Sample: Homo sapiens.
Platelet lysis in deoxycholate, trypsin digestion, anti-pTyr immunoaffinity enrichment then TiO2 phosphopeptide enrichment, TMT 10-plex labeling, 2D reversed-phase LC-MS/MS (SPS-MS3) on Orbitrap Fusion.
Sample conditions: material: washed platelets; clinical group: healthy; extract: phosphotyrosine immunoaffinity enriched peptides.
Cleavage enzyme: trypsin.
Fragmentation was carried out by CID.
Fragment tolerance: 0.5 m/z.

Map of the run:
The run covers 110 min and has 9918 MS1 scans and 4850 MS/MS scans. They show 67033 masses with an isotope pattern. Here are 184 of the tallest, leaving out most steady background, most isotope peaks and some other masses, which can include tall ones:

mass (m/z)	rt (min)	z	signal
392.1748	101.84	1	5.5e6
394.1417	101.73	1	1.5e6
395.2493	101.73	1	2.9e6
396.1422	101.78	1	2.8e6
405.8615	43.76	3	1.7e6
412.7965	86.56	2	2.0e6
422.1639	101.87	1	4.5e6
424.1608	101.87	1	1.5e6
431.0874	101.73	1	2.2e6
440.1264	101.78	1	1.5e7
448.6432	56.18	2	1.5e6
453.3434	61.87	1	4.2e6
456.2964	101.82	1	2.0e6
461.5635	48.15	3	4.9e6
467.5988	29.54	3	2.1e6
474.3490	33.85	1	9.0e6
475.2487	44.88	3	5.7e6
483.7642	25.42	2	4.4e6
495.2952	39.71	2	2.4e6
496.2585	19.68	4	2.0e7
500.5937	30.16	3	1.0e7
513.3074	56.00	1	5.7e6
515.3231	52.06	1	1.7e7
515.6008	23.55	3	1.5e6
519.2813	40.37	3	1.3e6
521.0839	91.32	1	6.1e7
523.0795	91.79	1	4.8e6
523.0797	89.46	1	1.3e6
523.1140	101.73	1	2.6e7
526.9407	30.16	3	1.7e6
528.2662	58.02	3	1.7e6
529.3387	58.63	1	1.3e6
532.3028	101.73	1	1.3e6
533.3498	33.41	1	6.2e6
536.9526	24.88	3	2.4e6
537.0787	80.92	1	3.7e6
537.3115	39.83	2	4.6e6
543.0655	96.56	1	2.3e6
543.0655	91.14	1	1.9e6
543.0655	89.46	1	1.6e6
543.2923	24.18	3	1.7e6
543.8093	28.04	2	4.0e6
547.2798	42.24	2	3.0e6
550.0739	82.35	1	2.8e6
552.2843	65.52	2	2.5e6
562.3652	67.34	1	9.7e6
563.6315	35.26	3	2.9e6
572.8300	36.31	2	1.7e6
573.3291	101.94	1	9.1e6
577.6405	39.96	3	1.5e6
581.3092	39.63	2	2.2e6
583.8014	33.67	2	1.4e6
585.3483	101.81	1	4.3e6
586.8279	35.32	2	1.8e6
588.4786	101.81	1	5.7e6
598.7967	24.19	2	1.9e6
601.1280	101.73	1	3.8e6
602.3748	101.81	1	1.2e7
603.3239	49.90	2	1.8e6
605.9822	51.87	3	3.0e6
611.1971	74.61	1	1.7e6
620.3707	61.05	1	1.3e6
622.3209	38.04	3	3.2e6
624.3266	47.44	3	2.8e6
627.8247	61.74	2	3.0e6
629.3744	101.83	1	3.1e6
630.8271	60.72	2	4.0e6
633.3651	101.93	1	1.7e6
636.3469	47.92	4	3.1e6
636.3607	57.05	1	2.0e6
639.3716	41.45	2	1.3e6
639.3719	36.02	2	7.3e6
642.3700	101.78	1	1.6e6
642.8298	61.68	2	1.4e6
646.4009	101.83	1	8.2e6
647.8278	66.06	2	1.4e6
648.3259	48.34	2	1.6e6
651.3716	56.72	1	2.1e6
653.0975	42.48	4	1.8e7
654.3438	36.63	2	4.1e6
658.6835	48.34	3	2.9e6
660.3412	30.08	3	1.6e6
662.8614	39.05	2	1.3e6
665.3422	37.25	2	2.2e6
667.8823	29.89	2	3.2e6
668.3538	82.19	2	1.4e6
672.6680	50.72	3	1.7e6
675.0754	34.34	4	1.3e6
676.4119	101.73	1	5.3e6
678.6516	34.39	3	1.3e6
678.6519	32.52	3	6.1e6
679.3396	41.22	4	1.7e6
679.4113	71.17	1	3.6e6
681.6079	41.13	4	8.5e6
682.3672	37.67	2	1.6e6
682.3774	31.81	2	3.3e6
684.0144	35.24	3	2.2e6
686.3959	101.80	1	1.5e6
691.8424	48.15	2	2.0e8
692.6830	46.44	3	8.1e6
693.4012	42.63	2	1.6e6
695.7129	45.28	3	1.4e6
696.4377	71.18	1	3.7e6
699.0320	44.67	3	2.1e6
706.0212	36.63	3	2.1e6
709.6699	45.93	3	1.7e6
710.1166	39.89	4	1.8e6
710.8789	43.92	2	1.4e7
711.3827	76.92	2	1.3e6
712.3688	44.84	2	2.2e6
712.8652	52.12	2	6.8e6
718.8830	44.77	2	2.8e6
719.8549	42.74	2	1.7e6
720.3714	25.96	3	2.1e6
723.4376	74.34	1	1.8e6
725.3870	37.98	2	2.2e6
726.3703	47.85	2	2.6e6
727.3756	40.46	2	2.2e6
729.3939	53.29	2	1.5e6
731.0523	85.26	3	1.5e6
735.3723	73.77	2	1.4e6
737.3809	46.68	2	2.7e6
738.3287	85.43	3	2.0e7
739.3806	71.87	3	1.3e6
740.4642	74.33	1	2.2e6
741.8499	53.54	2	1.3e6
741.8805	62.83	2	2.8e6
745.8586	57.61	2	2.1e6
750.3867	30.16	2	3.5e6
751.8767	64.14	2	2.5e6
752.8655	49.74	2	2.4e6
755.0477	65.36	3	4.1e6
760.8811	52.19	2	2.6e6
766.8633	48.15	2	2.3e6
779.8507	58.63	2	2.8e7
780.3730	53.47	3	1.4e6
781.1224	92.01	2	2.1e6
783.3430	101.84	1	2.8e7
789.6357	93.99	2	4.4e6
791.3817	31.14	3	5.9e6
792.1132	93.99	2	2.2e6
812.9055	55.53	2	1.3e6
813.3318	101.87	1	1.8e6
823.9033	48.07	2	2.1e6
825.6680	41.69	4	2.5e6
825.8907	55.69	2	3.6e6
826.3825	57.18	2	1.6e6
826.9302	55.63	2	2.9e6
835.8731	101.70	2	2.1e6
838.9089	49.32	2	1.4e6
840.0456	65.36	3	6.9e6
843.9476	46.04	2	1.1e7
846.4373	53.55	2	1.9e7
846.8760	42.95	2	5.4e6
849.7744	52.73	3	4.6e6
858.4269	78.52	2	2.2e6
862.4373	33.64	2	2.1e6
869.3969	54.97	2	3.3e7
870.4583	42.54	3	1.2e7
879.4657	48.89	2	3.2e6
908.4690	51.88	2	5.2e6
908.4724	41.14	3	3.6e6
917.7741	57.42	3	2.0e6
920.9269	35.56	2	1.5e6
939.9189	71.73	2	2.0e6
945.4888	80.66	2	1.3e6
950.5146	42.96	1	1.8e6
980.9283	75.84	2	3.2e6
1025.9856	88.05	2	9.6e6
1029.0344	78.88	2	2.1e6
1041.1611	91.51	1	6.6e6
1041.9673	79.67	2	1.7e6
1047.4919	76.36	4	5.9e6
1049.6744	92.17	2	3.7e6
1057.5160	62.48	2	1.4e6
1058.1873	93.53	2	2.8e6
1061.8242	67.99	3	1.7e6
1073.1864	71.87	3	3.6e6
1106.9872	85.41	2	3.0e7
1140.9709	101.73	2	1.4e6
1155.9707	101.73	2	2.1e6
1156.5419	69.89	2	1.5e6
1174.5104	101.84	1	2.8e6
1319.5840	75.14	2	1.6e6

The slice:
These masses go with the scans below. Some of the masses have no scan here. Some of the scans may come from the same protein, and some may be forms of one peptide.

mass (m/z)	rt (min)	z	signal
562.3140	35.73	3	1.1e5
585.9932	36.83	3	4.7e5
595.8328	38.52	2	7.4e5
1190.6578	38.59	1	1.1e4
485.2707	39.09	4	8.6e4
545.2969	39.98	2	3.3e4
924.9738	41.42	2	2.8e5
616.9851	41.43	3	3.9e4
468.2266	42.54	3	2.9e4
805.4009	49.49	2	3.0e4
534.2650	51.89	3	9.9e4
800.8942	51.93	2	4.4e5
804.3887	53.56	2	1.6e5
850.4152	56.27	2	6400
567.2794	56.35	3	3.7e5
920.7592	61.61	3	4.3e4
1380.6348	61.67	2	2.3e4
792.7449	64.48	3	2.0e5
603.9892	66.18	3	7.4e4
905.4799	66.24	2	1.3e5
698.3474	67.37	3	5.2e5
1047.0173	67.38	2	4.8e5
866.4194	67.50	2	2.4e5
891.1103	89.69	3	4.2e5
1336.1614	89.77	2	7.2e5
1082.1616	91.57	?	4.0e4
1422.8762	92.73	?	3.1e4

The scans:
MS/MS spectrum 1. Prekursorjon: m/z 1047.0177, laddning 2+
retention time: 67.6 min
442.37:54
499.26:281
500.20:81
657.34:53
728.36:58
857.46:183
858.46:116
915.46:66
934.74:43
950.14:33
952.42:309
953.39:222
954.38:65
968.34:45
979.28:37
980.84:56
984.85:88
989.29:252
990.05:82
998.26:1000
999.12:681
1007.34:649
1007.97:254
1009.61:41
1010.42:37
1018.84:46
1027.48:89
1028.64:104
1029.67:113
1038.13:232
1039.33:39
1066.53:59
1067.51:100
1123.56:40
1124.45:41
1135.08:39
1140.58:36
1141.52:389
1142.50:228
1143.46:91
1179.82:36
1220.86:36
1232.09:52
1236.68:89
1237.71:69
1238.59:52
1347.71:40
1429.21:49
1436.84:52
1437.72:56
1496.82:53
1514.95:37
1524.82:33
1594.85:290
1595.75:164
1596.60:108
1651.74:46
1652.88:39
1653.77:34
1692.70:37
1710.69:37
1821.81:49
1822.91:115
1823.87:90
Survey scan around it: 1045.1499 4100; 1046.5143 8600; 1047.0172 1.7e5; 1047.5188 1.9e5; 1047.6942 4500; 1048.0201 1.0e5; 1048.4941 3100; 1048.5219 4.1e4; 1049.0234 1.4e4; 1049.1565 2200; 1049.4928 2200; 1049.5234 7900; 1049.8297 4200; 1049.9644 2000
First choice: [+229.1629]-GPDASAEGLNPY[+79.9663]GLVAPR - 99%
Protein: Fermitin family homolog 3 (FERMT3, Q86UX7)
What each peak is: 442.37 is y4; 499.26 is b3; 500.20 is b3 M+1; 657.34 is b5; 728.36 is b6; 857.46 is b7; 858.46 is b7 M+1; 952.42 is y8; 953.39 is y8 M+1; 1009.61 is b9-H2O; 1027.48 is b9; 1038.13 is precursor-H2O^2+; 1066.53 is y9; 1123.56 is b10-H2O; 1124.45 is b10-NH3; 1141.52 is b10; 1142.50 is b10 M+1; 1236.68 is y11; 1237.71 is y11 M+1; 1238.59 is b11; 1347.71 is y12-H2O; 1594.85 is y15; 1595.75 is y15 M+1; 1651.74 is b14; 1652.88 is b14 M+1; 1692.70 is y16-NH3; 1821.81 is b16

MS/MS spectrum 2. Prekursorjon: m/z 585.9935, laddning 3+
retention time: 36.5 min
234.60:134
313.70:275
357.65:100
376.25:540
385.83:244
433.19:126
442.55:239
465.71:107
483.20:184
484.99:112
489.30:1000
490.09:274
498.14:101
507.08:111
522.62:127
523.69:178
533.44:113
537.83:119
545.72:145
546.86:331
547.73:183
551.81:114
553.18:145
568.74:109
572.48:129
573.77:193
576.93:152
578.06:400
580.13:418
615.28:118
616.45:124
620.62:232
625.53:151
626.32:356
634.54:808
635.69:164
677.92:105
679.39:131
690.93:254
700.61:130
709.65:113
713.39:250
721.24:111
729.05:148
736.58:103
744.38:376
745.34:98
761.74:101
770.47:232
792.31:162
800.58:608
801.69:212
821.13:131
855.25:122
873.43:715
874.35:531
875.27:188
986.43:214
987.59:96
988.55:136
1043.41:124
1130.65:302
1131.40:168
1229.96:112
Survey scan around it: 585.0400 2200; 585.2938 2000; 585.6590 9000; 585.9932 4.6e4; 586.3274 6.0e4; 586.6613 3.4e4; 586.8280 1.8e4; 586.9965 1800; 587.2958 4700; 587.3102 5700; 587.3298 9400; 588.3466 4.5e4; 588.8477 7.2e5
First choice: [+229.1629]-AAENEEIGSHIK[+229.1629] - 99%
Protein: Talin-1 (TLN1, Q9Y490)
What each peak is: 313.70 is y3^2+; 376.25 is y1; 385.83 is y5^2+; 442.55 is y6^2+; 489.30 is y2; 507.08 is y7^2+; 580.13 is precursor-H2O^3+; 615.28 is b4; 626.32 is y3; 634.54 is b10^2+; 690.93 is b11^2+; 713.39 is y4; 744.38 is b5; 745.34 is b5 M+1; 770.47 is y5; 873.43 is b6; 986.43 is b7; 987.59 is b7 M+1; 1043.41 is b8; 1130.65 is b9

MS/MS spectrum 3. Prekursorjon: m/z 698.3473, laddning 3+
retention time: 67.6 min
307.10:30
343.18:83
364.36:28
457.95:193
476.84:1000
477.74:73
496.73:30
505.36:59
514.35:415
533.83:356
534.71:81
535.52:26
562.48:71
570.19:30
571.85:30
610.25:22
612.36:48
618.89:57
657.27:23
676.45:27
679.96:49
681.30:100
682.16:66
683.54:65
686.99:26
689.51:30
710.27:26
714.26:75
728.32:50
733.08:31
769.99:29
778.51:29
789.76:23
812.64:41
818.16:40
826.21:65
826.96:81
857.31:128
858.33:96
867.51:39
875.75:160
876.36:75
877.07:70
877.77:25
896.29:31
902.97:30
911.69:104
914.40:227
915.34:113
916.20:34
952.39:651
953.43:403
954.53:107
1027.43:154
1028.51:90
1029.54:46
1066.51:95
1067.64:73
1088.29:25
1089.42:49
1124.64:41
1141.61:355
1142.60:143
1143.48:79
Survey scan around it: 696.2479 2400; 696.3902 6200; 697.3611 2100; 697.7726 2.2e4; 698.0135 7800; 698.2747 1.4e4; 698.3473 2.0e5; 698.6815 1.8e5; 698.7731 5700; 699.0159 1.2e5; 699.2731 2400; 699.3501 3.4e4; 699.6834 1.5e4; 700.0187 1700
Same neutral mass as scan 1, at another charge and at about the same time. Shared peaks include scan 1's b5, b6, b7, b9, b10, y8 and y9.
First choice: [+229.1629]-GPDASAEGLNPY[+79.9663]GLVAPR - 99%
Protein: Fermitin family homolog 3 (FERMT3, Q86UX7)
What each peak is: 343.18 is y3; 457.95 is b8^2+; 476.84 is y8^2+; 514.35 is b9^2+; 533.83 is y9^2+; 570.19 is b4; 612.36 is y6; 618.89 is y11^2+; 657.27 is b5; 683.54 is y12^2+; 728.32 is b6; 769.99 is b13^2+; 857.31 is b7; 875.75 is b15^2+; 911.69 is b16^2+; 914.40 is b8; 915.34 is b8 M+1; 952.39 is y8; 953.43 is y8 M+1; 1027.43 is b9; 1028.51 is b9 M+1; 1066.51 is y9; 1067.64 is y9 M+1; 1141.61 is b10; 1142.60 is b10 M+1

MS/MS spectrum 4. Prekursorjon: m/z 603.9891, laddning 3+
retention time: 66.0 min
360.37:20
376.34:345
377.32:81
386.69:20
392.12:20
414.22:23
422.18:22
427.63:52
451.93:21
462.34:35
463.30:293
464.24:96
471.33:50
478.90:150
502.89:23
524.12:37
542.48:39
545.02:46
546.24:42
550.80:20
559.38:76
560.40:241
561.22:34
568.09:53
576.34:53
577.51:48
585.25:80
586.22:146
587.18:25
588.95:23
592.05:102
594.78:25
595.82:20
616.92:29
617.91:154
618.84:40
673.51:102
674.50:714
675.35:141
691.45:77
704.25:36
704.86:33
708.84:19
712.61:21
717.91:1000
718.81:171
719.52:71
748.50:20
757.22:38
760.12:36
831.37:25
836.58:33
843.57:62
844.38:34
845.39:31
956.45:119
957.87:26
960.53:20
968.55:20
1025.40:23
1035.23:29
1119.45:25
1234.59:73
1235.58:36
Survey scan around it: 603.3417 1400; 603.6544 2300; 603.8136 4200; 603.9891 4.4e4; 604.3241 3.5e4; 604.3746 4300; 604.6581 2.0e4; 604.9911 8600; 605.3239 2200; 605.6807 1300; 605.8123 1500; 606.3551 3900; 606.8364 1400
First choice: [+229.1629]-EPEEELYDLSK[+229.1629] - 99%
Protein: Fermitin family homolog 3 (FERMT3, Q86UX7)
What each peak is: 376.34 is y1; 377.32 is y1 M+1; 422.18 is b5^2+; 463.30 is y2; 464.24 is y2 M+1; 478.90 is b6^2+; 559.38 is y3-NH3; 560.40 is b7^2+; 576.34 is y3; 585.25 is b3; 617.91 is b8^2+; 673.51 is y4-H2O; 674.50 is b9^2+; 691.45 is y4; 717.91 is b10^2+; 956.45 is b6; 1119.45 is b7; 1234.59 is b8; 1235.58 is b8 M+1

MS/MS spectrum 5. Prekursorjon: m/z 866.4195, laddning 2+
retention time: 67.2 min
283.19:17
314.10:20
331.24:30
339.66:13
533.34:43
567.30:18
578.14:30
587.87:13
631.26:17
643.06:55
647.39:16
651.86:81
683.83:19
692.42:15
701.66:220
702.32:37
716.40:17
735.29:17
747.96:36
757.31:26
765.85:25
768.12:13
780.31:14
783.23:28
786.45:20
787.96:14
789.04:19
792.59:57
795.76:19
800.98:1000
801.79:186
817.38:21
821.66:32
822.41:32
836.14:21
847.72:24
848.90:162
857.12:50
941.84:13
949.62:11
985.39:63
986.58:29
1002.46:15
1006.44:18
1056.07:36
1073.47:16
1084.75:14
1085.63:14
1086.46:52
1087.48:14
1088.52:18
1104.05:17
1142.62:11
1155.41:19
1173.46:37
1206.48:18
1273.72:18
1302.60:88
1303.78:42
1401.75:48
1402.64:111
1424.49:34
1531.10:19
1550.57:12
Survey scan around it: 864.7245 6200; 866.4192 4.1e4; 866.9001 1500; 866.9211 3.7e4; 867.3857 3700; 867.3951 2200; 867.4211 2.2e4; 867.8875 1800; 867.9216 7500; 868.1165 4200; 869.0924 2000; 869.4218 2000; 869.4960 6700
First choice: [+229.1629]-TMADSSYTSEVQAI - 90%
Protein: Fermitin family homolog 3 (FERMT3, Q86UX7)
What each peak is: 533.34 is b3; 822.41 is b6; 985.39 is b7; 986.58 is b7 M+1; 1086.46 is b8; 1087.48 is b8 M+1; 1173.46 is b9; 1302.60 is b10; 1303.78 is b10 M+1

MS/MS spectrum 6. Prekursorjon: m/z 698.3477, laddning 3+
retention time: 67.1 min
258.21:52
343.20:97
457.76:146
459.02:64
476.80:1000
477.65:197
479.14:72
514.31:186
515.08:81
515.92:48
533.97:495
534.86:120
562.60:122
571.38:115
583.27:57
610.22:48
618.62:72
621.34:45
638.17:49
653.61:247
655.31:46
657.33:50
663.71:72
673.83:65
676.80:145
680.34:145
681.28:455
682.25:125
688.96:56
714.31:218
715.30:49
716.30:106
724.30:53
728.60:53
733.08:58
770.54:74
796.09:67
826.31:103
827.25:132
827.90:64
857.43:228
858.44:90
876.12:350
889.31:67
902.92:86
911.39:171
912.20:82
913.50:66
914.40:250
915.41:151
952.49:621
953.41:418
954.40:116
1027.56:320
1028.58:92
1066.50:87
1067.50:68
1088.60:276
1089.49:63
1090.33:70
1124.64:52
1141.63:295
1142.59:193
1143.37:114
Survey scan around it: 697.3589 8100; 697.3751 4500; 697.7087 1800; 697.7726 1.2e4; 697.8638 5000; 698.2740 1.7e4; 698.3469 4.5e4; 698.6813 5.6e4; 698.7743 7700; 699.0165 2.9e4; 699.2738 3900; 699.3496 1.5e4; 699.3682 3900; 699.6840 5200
Same neutral mass as scan 1, in a different charge state. Recurring here: that scan's b5, b7, b9, b10, y8 and y9.
First choice: [+229.1629]-GPDASAEGLNPY[+79.9663]GLVAPR - 90%
Protein: Fermitin family homolog 3 (FERMT3, Q86UX7)
What each peak is: 343.20 is y3; 457.76 is b8^2+; 476.80 is y8^2+; 514.31 is b9^2+; 533.97 is y9^2+; 571.38 is b10^2+; 657.33 is b5; 826.31 is b14^2+; 857.43 is b7; 858.44 is b7 M+1; 876.12 is b15^2+; 911.39 is b16^2+; 914.40 is b8; 915.41 is b8 M+1; 952.49 is y8; 953.41 is y8 M+1; 1027.56 is b9; 1028.58 is b9 M+1; 1066.50 is y9; 1067.50 is y9 M+1; 1141.63 is b10; 1142.59 is b10 M+1

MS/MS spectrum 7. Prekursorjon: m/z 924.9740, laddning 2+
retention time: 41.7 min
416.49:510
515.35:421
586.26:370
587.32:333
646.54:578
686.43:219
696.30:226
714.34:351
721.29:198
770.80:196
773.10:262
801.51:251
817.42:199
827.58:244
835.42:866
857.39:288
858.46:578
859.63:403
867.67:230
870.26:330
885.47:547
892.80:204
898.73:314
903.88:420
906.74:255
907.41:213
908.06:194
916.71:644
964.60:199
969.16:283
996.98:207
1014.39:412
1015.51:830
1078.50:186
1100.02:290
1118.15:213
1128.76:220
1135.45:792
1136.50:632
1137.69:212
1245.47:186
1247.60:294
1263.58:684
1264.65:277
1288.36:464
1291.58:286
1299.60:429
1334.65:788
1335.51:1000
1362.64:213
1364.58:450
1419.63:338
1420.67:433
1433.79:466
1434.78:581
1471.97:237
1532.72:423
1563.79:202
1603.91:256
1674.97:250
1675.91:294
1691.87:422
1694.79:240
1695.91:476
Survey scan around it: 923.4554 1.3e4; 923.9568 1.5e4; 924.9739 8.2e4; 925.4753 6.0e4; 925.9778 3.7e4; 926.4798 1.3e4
First choice: [+229.1629]-GEVAQGNENYAGIAAR - 99%
Protein: Talin-1 (TLN1, Q9Y490)
What each peak is: 515.35 is b3; 586.26 is b4; 686.43 is a5; 696.30 is b5-H2O; 714.34 is b5; 721.29 is y7; 773.10 is y15-H2O^2+; 817.42 is y8-H2O; 835.42 is y8; 857.39 is a7; 885.47 is b7; 964.60 is y9; 1014.39 is b8; 1078.50 is y10; 1135.45 is y11; 1136.50 is y11 M+1; 1263.58 is y12; 1264.65 is y12 M+1; 1291.58 is b10; 1334.65 is y13; 1362.64 is b11; 1419.63 is b12; 1433.79 is y14; 1532.72 is b13; 1603.91 is b14; 1674.97 is b15; 1675.91 is b15 M+1

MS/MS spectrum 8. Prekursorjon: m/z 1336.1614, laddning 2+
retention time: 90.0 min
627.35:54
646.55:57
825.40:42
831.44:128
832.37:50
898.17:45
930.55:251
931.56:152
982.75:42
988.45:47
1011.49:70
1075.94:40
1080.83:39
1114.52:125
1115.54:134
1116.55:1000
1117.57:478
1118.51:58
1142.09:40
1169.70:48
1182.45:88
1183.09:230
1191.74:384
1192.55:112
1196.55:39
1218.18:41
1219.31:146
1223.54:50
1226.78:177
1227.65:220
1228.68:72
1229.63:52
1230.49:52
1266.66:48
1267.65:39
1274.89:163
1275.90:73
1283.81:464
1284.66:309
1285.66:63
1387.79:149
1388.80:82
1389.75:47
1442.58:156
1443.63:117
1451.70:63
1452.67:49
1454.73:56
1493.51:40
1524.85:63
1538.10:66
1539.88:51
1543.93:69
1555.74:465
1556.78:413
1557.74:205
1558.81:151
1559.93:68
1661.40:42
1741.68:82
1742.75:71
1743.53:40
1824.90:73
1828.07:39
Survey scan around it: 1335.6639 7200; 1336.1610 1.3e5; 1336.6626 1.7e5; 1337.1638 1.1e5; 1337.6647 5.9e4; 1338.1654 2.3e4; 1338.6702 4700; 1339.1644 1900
First choice: [+229.1629]-LSQSGEVGEPAGTDPGLDDLDVALS - 90%
Protein: Fermitin family homolog 3 (FERMT3, Q86UX7)
What each peak is: 627.35 is b4-H2O; 831.44 is b6; 832.37 is b6 M+1; 930.55 is b7; 931.56 is b7 M+1; 1114.52 is y11; 1116.55 is b9; 1117.57 is b9 M+1; 1196.55 is b10-NH3; 1266.66 is b11-H2O; 1387.79 is y14; 1388.80 is y14 M+1; 1442.58 is b13; 1443.63 is b13 M+1; 1539.88 is b14-H2O; 1555.74 is y16; 1556.78 is y16 M+1; 1741.68 is y18; 1742.75 is y18 M+1; 1824.90 is b17

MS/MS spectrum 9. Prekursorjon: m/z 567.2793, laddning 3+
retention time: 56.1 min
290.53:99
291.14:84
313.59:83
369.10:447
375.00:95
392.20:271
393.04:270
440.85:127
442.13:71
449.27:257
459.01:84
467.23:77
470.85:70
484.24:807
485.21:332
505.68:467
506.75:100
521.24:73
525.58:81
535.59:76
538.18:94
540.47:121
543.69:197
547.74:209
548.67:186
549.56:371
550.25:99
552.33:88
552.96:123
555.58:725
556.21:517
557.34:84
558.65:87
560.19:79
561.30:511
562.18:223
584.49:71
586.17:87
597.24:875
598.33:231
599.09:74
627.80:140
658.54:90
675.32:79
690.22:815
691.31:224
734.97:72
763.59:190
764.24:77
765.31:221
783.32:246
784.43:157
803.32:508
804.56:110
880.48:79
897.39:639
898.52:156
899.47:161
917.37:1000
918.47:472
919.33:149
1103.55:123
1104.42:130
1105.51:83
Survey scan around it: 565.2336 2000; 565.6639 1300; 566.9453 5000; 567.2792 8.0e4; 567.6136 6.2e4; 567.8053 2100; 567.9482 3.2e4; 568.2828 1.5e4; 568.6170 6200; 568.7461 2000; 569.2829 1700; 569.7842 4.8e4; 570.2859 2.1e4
First choice: [+229.1629]-TDDELNWLDHGR - 99%
Protein: Talin-1 (TLN1, Q9Y490)
What each peak is: 369.10 is y3; 392.20 is y6^2+; 449.27 is y7^2+; 467.23 is y4-NH3; 484.24 is y4; 485.21 is y4 M+1; 505.68 is y8^2+; 552.33 is b7^2+; 597.24 is y5; 598.33 is y5 M+1; 627.80 is y10^2+; 690.22 is b4; 691.31 is b4 M+1; 734.97 is b10^2+; 763.59 is b11^2+; 765.31 is y6-H2O; 783.32 is y6; 784.43 is y6 M+1; 803.32 is b5; 897.39 is y7; 898.52 is y7 M+1; 917.37 is b6; 918.47 is b6 M+1; 1103.55 is b7

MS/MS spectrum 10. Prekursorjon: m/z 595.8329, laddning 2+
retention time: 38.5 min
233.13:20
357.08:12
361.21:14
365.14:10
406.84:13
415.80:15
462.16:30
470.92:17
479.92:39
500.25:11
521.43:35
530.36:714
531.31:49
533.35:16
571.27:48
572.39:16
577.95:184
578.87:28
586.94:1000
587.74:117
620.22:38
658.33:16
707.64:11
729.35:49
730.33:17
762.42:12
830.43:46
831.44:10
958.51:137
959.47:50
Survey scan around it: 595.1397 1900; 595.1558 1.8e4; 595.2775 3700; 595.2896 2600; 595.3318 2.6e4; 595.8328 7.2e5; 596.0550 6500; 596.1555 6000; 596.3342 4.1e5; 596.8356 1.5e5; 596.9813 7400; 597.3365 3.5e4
First choice: [+229.1629]-QAAASATQTI - 99%
Protein: Talin-1 (TLN1, Q9Y490)
What each peak is: 233.13 is y2; 361.21 is y3; 462.16 is y4; 571.27 is b4; 572.39 is b4 M+1; 586.94 is precursor-H2O^2+; 620.22 is y6; 658.33 is b5; 729.35 is b6; 730.33 is b6 M+1; 830.43 is b7; 831.44 is b7 M+1; 958.51 is b8; 959.47 is b8 M+1

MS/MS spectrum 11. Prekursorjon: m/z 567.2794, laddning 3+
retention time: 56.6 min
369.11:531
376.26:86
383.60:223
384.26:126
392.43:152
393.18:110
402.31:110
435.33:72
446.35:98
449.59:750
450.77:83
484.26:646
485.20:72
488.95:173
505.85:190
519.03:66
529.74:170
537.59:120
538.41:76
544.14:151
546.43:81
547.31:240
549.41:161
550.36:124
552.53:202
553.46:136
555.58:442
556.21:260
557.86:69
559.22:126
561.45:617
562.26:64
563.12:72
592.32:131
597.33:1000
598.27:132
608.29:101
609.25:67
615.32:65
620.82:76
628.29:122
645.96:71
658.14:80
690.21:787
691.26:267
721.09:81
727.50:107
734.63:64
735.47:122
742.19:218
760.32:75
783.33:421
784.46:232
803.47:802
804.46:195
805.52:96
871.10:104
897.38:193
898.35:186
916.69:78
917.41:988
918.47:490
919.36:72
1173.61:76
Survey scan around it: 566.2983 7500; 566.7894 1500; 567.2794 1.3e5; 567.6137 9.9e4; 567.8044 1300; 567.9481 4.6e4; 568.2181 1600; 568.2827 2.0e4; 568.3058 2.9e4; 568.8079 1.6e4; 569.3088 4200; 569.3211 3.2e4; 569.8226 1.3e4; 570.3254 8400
The same precursor as scan 9. Recurring here: that scan's y4, y5, y6, y6^2+, y7, y7^2+, y8^2+ and y10^2+.
First choice: [+229.1629]-TDDELNWLDHGR - 99%
Protein: Talin-1 (TLN1, Q9Y490)
What each peak is: 369.11 is y3; 392.43 is y6^2+; 446.35 is b2; 449.59 is y7^2+; 484.26 is y4; 485.20 is y4 M+1; 505.85 is y8^2+; 552.53 is b7^2+; 597.33 is y5; 598.27 is y5 M+1; 628.29 is y10^2+; 690.21 is b4; 691.26 is b4 M+1; 783.33 is y6; 784.46 is y6 M+1; 803.47 is b5; 804.46 is b5 M+1; 897.38 is y7; 917.41 is b6; 918.47 is b6 M+1

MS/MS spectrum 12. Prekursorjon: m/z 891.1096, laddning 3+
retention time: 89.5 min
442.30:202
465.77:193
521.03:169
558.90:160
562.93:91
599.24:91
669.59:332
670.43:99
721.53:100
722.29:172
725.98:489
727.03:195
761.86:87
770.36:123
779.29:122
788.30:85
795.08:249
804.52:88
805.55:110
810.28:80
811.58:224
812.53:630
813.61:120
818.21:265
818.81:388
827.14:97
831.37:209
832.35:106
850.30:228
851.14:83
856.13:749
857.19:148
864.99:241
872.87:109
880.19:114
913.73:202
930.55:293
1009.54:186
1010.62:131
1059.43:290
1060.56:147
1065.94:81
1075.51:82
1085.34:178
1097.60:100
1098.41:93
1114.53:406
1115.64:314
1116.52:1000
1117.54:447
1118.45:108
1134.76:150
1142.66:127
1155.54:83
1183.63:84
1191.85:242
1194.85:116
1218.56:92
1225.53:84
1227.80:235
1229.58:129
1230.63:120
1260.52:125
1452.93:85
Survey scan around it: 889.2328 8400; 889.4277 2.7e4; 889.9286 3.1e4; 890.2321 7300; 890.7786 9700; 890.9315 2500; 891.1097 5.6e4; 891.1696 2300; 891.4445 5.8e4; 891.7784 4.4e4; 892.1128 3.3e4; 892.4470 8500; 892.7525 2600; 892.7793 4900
The same neutral mass as scan 8, at another charge and at about the same time. The peaks in common include that scan's b6, b7, b9 and y11.
First choice: [+229.1629]-LSQSGEVGEPAGTDPGLDDLDVALS - 60%
Protein: Fermitin family homolog 3 (FERMT3, Q86UX7), if the peptide is right
What each peak is: 599.24 is y6-H2O; 722.29 is b13^2+; 770.36 is b14-H2O^2+; 779.29 is b14^2+; 818.81 is b15-H2O^2+; 831.37 is b6; 832.35 is b6 M+1; 856.13 is b16^2+; 930.55 is b7; 1075.51 is b20-H2O^2+; 1114.53 is y11; 1115.64 is y11 M+1; 1116.52 is b9; 1117.54 is b9 M+1; 1191.85 is b22^2+; 1229.58 is y12; 1230.63 is y12 M+1

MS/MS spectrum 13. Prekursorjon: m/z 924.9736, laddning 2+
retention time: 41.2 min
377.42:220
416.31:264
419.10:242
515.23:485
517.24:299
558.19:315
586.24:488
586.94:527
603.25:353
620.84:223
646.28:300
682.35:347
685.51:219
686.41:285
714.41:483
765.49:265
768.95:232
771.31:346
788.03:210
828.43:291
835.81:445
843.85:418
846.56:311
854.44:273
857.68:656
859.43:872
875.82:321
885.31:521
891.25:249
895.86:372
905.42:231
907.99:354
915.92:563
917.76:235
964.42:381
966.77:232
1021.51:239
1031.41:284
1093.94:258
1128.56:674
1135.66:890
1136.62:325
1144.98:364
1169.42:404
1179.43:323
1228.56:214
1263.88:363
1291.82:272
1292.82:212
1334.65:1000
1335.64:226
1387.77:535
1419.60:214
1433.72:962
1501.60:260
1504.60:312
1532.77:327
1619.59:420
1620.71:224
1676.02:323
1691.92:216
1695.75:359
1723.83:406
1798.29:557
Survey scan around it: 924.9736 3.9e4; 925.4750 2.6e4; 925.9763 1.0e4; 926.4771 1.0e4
The same precursor as scan 7. The peaks in common include that scan's b10, b12, b13, y9, y11, y12, y13 and y14.
First choice: [+229.1629]-GEVAQGNENYAGIAAR - 99%
Protein: Talin-1 (TLN1, Q9Y490)
What each peak is: 416.31 is b2; 515.23 is b3; 558.19 is y6; 586.24 is b4; 686.41 is a5; 714.41 is b5; 771.31 is b6; 885.31 is b7; 915.92 is precursor-H2O^2+; 964.42 is y9; 1128.56 is b9; 1135.66 is y11; 1136.62 is y11 M+1; 1263.88 is y12; 1291.82 is b10; 1292.82 is b10 M+1; 1334.65 is y13; 1335.64 is y13 M+1; 1419.60 is b12; 1433.72 is y14; 1532.77 is b13

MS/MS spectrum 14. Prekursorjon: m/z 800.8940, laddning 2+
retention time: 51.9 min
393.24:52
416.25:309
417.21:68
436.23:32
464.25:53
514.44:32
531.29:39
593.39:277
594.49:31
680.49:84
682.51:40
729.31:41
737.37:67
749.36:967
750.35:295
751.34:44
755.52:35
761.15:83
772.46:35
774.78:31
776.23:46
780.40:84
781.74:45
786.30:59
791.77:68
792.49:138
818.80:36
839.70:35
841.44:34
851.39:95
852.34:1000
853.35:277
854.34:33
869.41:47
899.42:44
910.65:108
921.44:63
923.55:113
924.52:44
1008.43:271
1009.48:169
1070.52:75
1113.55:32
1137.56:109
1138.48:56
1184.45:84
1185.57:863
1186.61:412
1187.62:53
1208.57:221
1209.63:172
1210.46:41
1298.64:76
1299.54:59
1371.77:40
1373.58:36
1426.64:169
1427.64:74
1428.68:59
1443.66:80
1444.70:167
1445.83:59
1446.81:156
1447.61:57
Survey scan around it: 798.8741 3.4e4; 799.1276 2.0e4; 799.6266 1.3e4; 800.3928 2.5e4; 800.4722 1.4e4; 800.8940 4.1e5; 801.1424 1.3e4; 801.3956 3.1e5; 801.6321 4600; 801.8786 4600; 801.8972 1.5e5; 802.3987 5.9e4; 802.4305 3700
First choice: [+229.1629]-YAESGDAFDIQR - 99%
Protein: Thromboxane-A synthase (TBXAS1, P24557)
What each peak is: 393.24 is b1; 416.25 is y3; 417.21 is y3 M+1; 436.23 is a2; 464.25 is b2; 531.29 is y4; 593.39 is b3; 594.49 is b3 M+1; 680.49 is b4; 737.37 is b5; 749.36 is y6; 750.35 is y6 M+1; 852.34 is b6; 853.35 is b6 M+1; 921.44 is y8; 923.55 is b7; 924.52 is b7 M+1; 1008.43 is y9; 1009.48 is y9 M+1; 1070.52 is b8; 1137.56 is y10; 1138.48 is y10 M+1; 1185.57 is b9; 1186.61 is b9 M+1; 1208.57 is y11; 1209.63 is y11 M+1; 1298.64 is b10; 1299.54 is b10 M+1; 1426.64 is b11; 1427.64 is b11 M+1

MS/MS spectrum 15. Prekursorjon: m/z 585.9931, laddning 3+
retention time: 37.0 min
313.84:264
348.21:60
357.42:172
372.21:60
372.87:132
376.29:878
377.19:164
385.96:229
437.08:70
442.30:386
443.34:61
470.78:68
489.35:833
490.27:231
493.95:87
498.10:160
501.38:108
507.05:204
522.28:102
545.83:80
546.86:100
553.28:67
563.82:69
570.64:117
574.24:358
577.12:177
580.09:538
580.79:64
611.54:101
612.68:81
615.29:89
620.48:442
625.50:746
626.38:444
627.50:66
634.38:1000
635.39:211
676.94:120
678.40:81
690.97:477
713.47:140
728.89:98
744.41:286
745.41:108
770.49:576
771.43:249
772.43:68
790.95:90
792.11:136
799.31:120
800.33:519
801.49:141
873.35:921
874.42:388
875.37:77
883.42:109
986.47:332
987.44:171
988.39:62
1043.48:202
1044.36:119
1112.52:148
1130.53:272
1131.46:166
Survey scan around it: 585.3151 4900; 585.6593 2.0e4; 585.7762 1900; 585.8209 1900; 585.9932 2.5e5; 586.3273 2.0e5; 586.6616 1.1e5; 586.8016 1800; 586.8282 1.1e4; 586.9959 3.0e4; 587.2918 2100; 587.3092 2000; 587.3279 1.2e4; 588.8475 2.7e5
The same precursor as scan 2. The peaks in common include that scan's y2, y3, y3^2+, y4, y5, y5^2+, y6^2+ and y7^2+.
First choice: [+229.1629]-AAENEEIGSHIK[+229.1629] - 99%
Protein: Talin-1 (TLN1, Q9Y490)
What each peak is: 313.84 is y3^2+; 357.42 is y4^2+; 372.21 is b2; 376.29 is y1; 377.19 is y1 M+1; 385.96 is y5^2+; 437.08 is b6^2+; 442.30 is y6^2+; 489.35 is y2; 490.27 is y2 M+1; 493.95 is b7^2+; 501.38 is b3; 507.05 is y7^2+; 522.28 is b8^2+; 580.09 is precursor-H2O^3+; 615.29 is b4; 625.50 is b10-H2O^2+; 626.38 is y3; 627.50 is y3 M+1; 634.38 is b10^2+; 690.97 is b11^2+; 713.47 is y4; 744.41 is b5; 745.41 is b5 M+1; 770.49 is y5; 771.43 is y5 M+1; 873.35 is b6; 874.42 is b6 M+1; 883.42 is y6; 986.47 is b7; 987.44 is b7 M+1; 1043.48 is b8; 1044.36 is b8 M+1; 1112.52 is b9-H2O; 1130.53 is b9; 1131.46 is b9 M+1

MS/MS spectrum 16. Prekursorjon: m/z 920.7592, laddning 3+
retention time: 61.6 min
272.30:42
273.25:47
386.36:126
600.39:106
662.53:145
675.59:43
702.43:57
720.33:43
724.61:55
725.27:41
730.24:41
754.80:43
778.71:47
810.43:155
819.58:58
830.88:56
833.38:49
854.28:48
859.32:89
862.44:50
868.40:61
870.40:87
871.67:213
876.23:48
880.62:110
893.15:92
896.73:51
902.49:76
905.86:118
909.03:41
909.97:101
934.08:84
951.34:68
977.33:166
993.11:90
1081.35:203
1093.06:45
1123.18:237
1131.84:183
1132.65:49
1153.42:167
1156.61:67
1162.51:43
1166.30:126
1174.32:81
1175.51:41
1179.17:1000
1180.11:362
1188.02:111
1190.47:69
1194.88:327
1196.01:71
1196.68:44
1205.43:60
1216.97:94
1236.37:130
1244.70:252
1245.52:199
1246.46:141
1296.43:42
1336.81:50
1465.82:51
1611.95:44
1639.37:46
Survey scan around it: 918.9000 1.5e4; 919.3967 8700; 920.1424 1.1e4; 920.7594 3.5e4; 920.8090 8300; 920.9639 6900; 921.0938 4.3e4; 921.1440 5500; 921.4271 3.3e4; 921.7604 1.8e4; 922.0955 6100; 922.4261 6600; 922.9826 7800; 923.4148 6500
First choice: [+229.1629]-QLEETNNDYETADGGYMTLNPR - 90%
Protein: Low affinity immunoglobulin gamma Fc region receptor II-a (FCGR2A, P12318)
What each peak is: 272.30 is y2; 386.36 is y3; 600.39 is y5 or b3; 810.43 is b12-H2O^2+; 819.58 is b12^2+; 905.86 is b14^2+; 909.03 is y16^2+; 934.08 is b15^2+; 951.34 is y8; 1081.35 is y19^2+ or b17^2+; 1131.84 is b18^2+; 1156.61 is b8-NH3; 1179.17 is b19-H2O^2+; 1188.02 is b19^2+; 1194.88 is y11; 1196.01 is y11 M+1; 1236.37 is b20-H2O^2+; 1336.81 is b9; 1465.82 is b10

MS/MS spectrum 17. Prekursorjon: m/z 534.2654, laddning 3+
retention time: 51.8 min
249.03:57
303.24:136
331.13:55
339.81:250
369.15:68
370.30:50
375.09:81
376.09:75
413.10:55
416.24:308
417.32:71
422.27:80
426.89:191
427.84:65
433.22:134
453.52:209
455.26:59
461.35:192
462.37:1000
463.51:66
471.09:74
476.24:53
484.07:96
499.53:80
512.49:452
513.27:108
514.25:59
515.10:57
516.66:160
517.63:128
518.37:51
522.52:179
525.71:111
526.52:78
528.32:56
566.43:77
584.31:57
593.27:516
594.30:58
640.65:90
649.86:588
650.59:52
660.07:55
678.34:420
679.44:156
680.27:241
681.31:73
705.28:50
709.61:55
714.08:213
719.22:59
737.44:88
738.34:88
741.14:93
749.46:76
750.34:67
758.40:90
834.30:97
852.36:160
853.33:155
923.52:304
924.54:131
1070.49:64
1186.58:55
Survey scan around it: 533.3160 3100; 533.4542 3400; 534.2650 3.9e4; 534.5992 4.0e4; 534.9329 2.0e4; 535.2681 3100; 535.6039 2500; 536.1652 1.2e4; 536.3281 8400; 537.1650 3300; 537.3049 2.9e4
The same neutral mass as scan 14, in a different charge state and at about the same time. The peaks in common include scan 14's b4, b5, b6, b7, b8, y3 and y6.
First choice: [+229.1629]-YAESGDAFDIQR - 99%
Protein: Thromboxane-A synthase (TBXAS1, P24557)
What each peak is: 303.24 is y2; 339.81 is y5^2+; 375.09 is y6^2+; 416.24 is y3; 417.32 is y3 M+1; 426.89 is b6^2+; 461.35 is y8^2+; 462.37 is b7^2+; 584.31 is b9-H2O^2+; 593.27 is b3 or b9^2+; 649.86 is b10^2+; 678.34 is y5; 679.44 is y5 M+1; 680.27 is b4; 681.31 is b4 M+1; 714.08 is b11^2+; 737.44 is b5; 749.46 is y6; 852.36 is b6; 923.52 is b7; 924.54 is b7 M+1; 1070.49 is b8

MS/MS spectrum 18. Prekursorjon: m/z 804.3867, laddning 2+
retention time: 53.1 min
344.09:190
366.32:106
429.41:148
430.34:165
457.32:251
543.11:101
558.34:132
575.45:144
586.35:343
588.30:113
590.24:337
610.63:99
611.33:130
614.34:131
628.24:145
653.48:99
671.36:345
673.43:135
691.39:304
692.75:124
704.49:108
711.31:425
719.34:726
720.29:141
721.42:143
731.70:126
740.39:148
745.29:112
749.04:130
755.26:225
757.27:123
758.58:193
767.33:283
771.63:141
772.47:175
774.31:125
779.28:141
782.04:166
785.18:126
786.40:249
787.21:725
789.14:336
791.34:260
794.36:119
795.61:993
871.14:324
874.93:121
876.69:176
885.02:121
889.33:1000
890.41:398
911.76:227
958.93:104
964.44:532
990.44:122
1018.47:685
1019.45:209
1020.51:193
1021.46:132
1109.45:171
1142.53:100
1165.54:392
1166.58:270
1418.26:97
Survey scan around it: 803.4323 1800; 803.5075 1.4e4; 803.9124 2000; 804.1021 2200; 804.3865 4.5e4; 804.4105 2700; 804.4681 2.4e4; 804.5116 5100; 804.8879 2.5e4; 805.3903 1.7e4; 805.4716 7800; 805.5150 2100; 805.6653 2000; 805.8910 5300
First choice: [+229.1629]-TQEWDEFPNGR - 95%
Protein: Methylenetetrahydrofolate reductase (NADPH) (MTHFR, P42898)
What each peak is: 575.45 is y9^2+; 588.30 is b3; 590.24 is y5; 719.34 is y6; 720.29 is y6 M+1; 774.31 is b4; 795.61 is precursor-H2O^2+; 889.33 is b5; 890.41 is b5 M+1; 990.44 is a6; 1018.47 is b6; 1019.45 is b6 M+1; 1165.54 is b7; 1166.58 is b7 M+1

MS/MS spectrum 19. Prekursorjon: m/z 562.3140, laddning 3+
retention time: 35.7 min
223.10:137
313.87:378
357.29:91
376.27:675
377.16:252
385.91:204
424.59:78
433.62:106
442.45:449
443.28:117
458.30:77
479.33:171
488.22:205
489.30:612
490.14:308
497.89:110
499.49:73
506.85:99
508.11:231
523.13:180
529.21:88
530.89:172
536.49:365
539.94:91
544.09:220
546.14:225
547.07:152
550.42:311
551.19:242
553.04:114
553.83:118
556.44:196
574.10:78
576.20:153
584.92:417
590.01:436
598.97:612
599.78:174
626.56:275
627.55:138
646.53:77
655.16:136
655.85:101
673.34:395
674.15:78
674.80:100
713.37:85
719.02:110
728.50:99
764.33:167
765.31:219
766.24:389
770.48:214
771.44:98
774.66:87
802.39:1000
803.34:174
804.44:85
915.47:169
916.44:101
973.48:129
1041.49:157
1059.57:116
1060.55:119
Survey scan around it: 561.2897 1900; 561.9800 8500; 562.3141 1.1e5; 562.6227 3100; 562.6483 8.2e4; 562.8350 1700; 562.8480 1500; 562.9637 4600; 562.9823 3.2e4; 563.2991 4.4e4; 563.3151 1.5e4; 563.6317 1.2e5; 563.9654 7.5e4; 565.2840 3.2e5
Relative to scan 15, this peptide measures about 71.04 Da lighter. The peaks in common include scan 15's y3, y3^2+, y4, y4^2+, y5, y5^2+, y6^2+ and y7^2+. Shifted by that mass, divided by the ion's charge: scan 15's b5 to 673.34 (b4 here), b6 to 802.39 (b5 here), b7 to 915.47 (b6 here), b7^2+ to 458.30 (b6^2+ here), b9 to 1059.57 (b8 here).
First choice: [+229.1629]-AENEEIGSHIK[+229.1629] - 99%
Protein: Talin-1 (TLN1, Q9Y490)
What each peak is: 313.87 is y3^2+; 357.29 is y4^2+; 376.27 is y1; 385.91 is y5^2+; 442.45 is y6^2+; 458.30 is b6^2+; 489.30 is y2; 506.85 is y7^2+; 556.44 is precursor-H2O^3+; 590.01 is b9-H2O^2+; 598.97 is b9^2+; 626.56 is y3; 627.55 is y3 M+1; 646.53 is b10-H2O^2+; 673.34 is b4; 674.15 is b4 M+1; 713.37 is y4; 770.48 is y5; 771.44 is y5 M+1; 802.39 is b5; 803.34 is b5 M+1; 915.47 is b6; 916.44 is b6 M+1; 1041.49 is b8-H2O; 1059.57 is b8

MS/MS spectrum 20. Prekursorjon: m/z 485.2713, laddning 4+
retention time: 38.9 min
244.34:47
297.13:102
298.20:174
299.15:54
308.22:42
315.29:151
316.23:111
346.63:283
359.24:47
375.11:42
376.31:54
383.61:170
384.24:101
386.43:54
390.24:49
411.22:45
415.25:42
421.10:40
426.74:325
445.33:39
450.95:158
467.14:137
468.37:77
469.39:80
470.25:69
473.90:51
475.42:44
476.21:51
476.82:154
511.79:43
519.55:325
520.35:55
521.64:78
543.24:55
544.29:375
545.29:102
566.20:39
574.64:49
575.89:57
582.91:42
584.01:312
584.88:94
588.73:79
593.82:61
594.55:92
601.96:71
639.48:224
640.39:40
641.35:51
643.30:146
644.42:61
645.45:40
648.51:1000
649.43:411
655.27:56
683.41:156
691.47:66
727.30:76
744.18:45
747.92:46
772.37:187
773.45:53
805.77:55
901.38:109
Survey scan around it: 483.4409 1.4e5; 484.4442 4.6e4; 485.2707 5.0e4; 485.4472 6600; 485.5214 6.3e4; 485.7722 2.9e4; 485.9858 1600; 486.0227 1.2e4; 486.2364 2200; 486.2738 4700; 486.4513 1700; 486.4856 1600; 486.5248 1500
First choice: [+229.1629]-EQGVEEHETLLLRR - 99%
Protein: Talin-1 (TLN1, Q9Y490)
What each peak is: 346.63 is y8^3+; 359.24 is b1; 450.95 is y7^2+; 519.55 is y8^2+; 544.29 is b3; 545.29 is b3 M+1; 584.01 is y9^2+; 639.48 is y10-H2O^2+; 643.30 is b4; 644.42 is b4 M+1; 648.51 is y10^2+; 691.47 is b10^2+; 747.92 is b11^2+; 772.37 is b5; 773.45 is b5 M+1; 901.38 is b6

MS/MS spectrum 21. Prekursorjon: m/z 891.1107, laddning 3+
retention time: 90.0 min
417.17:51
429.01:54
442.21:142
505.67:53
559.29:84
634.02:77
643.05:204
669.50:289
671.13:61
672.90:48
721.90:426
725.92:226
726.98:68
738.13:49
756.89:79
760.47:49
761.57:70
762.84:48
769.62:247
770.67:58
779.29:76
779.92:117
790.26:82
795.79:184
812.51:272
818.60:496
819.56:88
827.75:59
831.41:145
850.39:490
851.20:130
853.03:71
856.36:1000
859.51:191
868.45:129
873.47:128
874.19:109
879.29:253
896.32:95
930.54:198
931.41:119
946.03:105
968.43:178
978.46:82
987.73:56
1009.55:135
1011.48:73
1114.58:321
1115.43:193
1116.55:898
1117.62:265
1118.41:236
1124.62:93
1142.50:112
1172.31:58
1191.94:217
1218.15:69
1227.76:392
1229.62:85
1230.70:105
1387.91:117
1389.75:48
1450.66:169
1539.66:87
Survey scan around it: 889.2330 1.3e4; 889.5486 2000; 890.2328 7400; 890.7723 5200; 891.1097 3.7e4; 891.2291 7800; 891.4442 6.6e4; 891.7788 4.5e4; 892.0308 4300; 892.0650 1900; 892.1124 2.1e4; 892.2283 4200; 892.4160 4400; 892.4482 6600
Same neutral mass as scan 8, at another charge and at about the same time. Shared peaks include scan 8's b6, b7, b9 and y11.
First choice: [+229.1629]-LSQSGEVGEPAGTDPGLDDLDVALS - 90%
Protein: Fermitin family homolog 3 (FERMT3, Q86UX7)
What each peak is: 643.05 is b11^2+; 721.90 is b13^2+; 779.29 is b14^2+; 831.41 is b6; 856.36 is b16^2+; 930.54 is b7; 931.41 is b7 M+1; 987.73 is b8; 1114.58 is y11; 1115.43 is y11 M+1; 1116.55 is b9; 1117.62 is b9 M+1; 1142.50 is b21^2+; 1191.94 is b22^2+; 1218.15 is b23-H2O^2+; 1229.62 is y12; 1539.66 is b14-H2O

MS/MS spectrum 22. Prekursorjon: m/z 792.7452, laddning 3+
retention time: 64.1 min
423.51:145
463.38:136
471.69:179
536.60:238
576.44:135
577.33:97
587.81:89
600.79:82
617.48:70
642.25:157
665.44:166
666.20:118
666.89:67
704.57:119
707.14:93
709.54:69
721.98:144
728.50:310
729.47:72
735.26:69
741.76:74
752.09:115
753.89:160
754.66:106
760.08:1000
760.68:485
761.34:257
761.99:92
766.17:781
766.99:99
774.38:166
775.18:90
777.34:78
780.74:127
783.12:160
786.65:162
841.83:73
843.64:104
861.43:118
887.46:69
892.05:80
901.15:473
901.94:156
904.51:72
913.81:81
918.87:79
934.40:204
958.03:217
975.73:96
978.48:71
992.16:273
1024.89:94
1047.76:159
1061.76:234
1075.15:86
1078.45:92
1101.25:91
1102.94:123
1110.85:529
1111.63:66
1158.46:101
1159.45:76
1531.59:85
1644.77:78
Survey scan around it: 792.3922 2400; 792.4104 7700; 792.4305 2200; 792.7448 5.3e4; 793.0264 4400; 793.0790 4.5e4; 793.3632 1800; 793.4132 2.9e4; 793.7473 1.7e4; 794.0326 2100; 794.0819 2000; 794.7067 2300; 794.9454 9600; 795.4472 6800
Compared with scan 4, the neutral mass is about 566.27 Da heavier. The peaks in common include that scan's y2 and y3. Moved by the same mass, divided by the ion's charge: scan 4's b7^2+ to 843.64 (b9^2+ here), b8^2+ to 901.15 (b10^2+ here).
First choice: [+229.1629]-EK[+229.1629]EPEEELY[+79.9663]DLSK[+229.1629] - 99%
Protein: Fermitin family homolog 3 (FERMT3, Q86UX7)
What each peak is: 423.51 is b3^2+; 463.38 is y2; 471.69 is b4^2+; 536.60 is b5^2+; 576.44 is y3; 600.79 is b6^2+; 665.44 is b7^2+; 721.98 is b8^2+; 766.17 is y10^2+; 843.64 is b9^2+; 892.05 is b10-H2O^2+; 901.15 is b10^2+; 934.40 is y5; 992.16 is b12-H2O^2+; 1047.76 is y6; 1531.59 is y10

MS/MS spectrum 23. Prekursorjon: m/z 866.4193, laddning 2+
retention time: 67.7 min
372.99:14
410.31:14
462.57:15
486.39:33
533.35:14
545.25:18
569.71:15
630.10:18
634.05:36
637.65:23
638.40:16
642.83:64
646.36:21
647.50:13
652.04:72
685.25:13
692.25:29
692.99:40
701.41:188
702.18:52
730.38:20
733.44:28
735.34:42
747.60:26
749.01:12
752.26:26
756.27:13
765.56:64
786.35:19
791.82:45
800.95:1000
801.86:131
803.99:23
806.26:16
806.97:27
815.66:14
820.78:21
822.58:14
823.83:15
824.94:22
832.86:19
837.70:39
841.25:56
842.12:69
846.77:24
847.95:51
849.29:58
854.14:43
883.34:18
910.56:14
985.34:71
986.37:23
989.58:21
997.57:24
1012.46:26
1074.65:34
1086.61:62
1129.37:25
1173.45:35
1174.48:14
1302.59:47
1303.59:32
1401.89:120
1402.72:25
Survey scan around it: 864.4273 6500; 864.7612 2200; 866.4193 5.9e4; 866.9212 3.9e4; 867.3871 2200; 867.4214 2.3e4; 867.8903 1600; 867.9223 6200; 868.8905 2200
Same precursor as scan 5. Shared peaks include scan 5's b7, b8, b9 and b10.
First choice: [+229.1629]-TMADSSYTSEVQAI - 90%
Protein: Fermitin family homolog 3 (FERMT3, Q86UX7)
What each peak is: 646.36 is y6; 735.34 is b5; 985.34 is b7; 986.37 is b7 M+1; 997.57 is y9; 1086.61 is b8; 1173.45 is b9; 1174.48 is b9 M+1; 1302.59 is b10; 1303.59 is b10 M+1; 1401.89 is b11 or y13

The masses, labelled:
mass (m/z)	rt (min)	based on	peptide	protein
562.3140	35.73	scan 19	[+229.1629]-AENEEIGSHIK[+229.1629]	TLN1
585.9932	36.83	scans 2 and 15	[+229.1629]-AAENEEIGSHIK[+229.1629]	TLN1
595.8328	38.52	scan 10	[+229.1629]-QAAASATQTI	TLN1
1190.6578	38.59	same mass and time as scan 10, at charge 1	[+229.1629]-QAAASATQTI	TLN1
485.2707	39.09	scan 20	[+229.1629]-EQGVEEHETLLLRR	TLN1
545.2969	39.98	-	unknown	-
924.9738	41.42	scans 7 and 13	[+229.1629]-GEVAQGNENYAGIAAR	TLN1
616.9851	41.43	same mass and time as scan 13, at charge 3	[+229.1629]-GEVAQGNENYAGIAAR	TLN1
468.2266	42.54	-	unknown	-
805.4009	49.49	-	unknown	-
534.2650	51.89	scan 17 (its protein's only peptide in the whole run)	[+229.1629]-YAESGDAFDIQR	TBXAS1 (rests on one peptide)
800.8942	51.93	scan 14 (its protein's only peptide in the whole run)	[+229.1629]-YAESGDAFDIQR	TBXAS1 (rests on one peptide)
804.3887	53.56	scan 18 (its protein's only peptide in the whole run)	[+229.1629]-TQEWDEFPNGR	MTHFR (rests on one peptide)
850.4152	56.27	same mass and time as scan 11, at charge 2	[+229.1629]-TDDELNWLDHGR	TLN1
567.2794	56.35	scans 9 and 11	[+229.1629]-TDDELNWLDHGR	TLN1
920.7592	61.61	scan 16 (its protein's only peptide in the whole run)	[+229.1629]-QLEETNNDYETADGGYMTLNPR	FCGR2A (rests on one peptide)
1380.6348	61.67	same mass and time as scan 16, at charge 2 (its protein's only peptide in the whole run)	[+229.1629]-QLEETNNDYETADGGYMTLNPR	FCGR2A (rests on one peptide)
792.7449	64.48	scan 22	[+229.1629]-EK[+229.1629]EPEEELY[+79.9663]DLSK[+229.1629]	FERMT3
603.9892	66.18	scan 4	[+229.1629]-EPEEELYDLSK[+229.1629]	FERMT3
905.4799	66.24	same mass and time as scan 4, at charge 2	[+229.1629]-EPEEELYDLSK[+229.1629]	FERMT3
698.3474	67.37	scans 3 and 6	[+229.1629]-GPDASAEGLNPY[+79.9663]GLVAPR	FERMT3
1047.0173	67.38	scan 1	[+229.1629]-GPDASAEGLNPY[+79.9663]GLVAPR	FERMT3
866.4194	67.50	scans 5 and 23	[+229.1629]-TMADSSYTSEVQAI	FERMT3
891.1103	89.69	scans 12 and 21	[+229.1629]-LSQSGEVGEPAGTDPGLDDLDVALS	FERMT3
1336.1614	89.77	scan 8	[+229.1629]-LSQSGEVGEPAGTDPGLDDLDVALS	FERMT3
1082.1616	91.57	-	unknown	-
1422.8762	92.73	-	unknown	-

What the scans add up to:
- Scans 1, 3, 4, 5, 6, 8, 21, 22 and 23: 5 peptides of Fermitin family homolog 3 (FERMT3, Q86UX7). These scans cover residues 154-166, 304-328, 460-473 and 493-510 of its 667 residues. Scan 12 may belong here too.
- Scans 2, 7, 9, 10, 11, 13, 15, 19 and 20: 6 peptides of Talin-1 (TLN1, Q9Y490). These scans cover residues 167-178, 182-195, 923-932, 1107-1122 and 1906-1917 of its 2541 residues.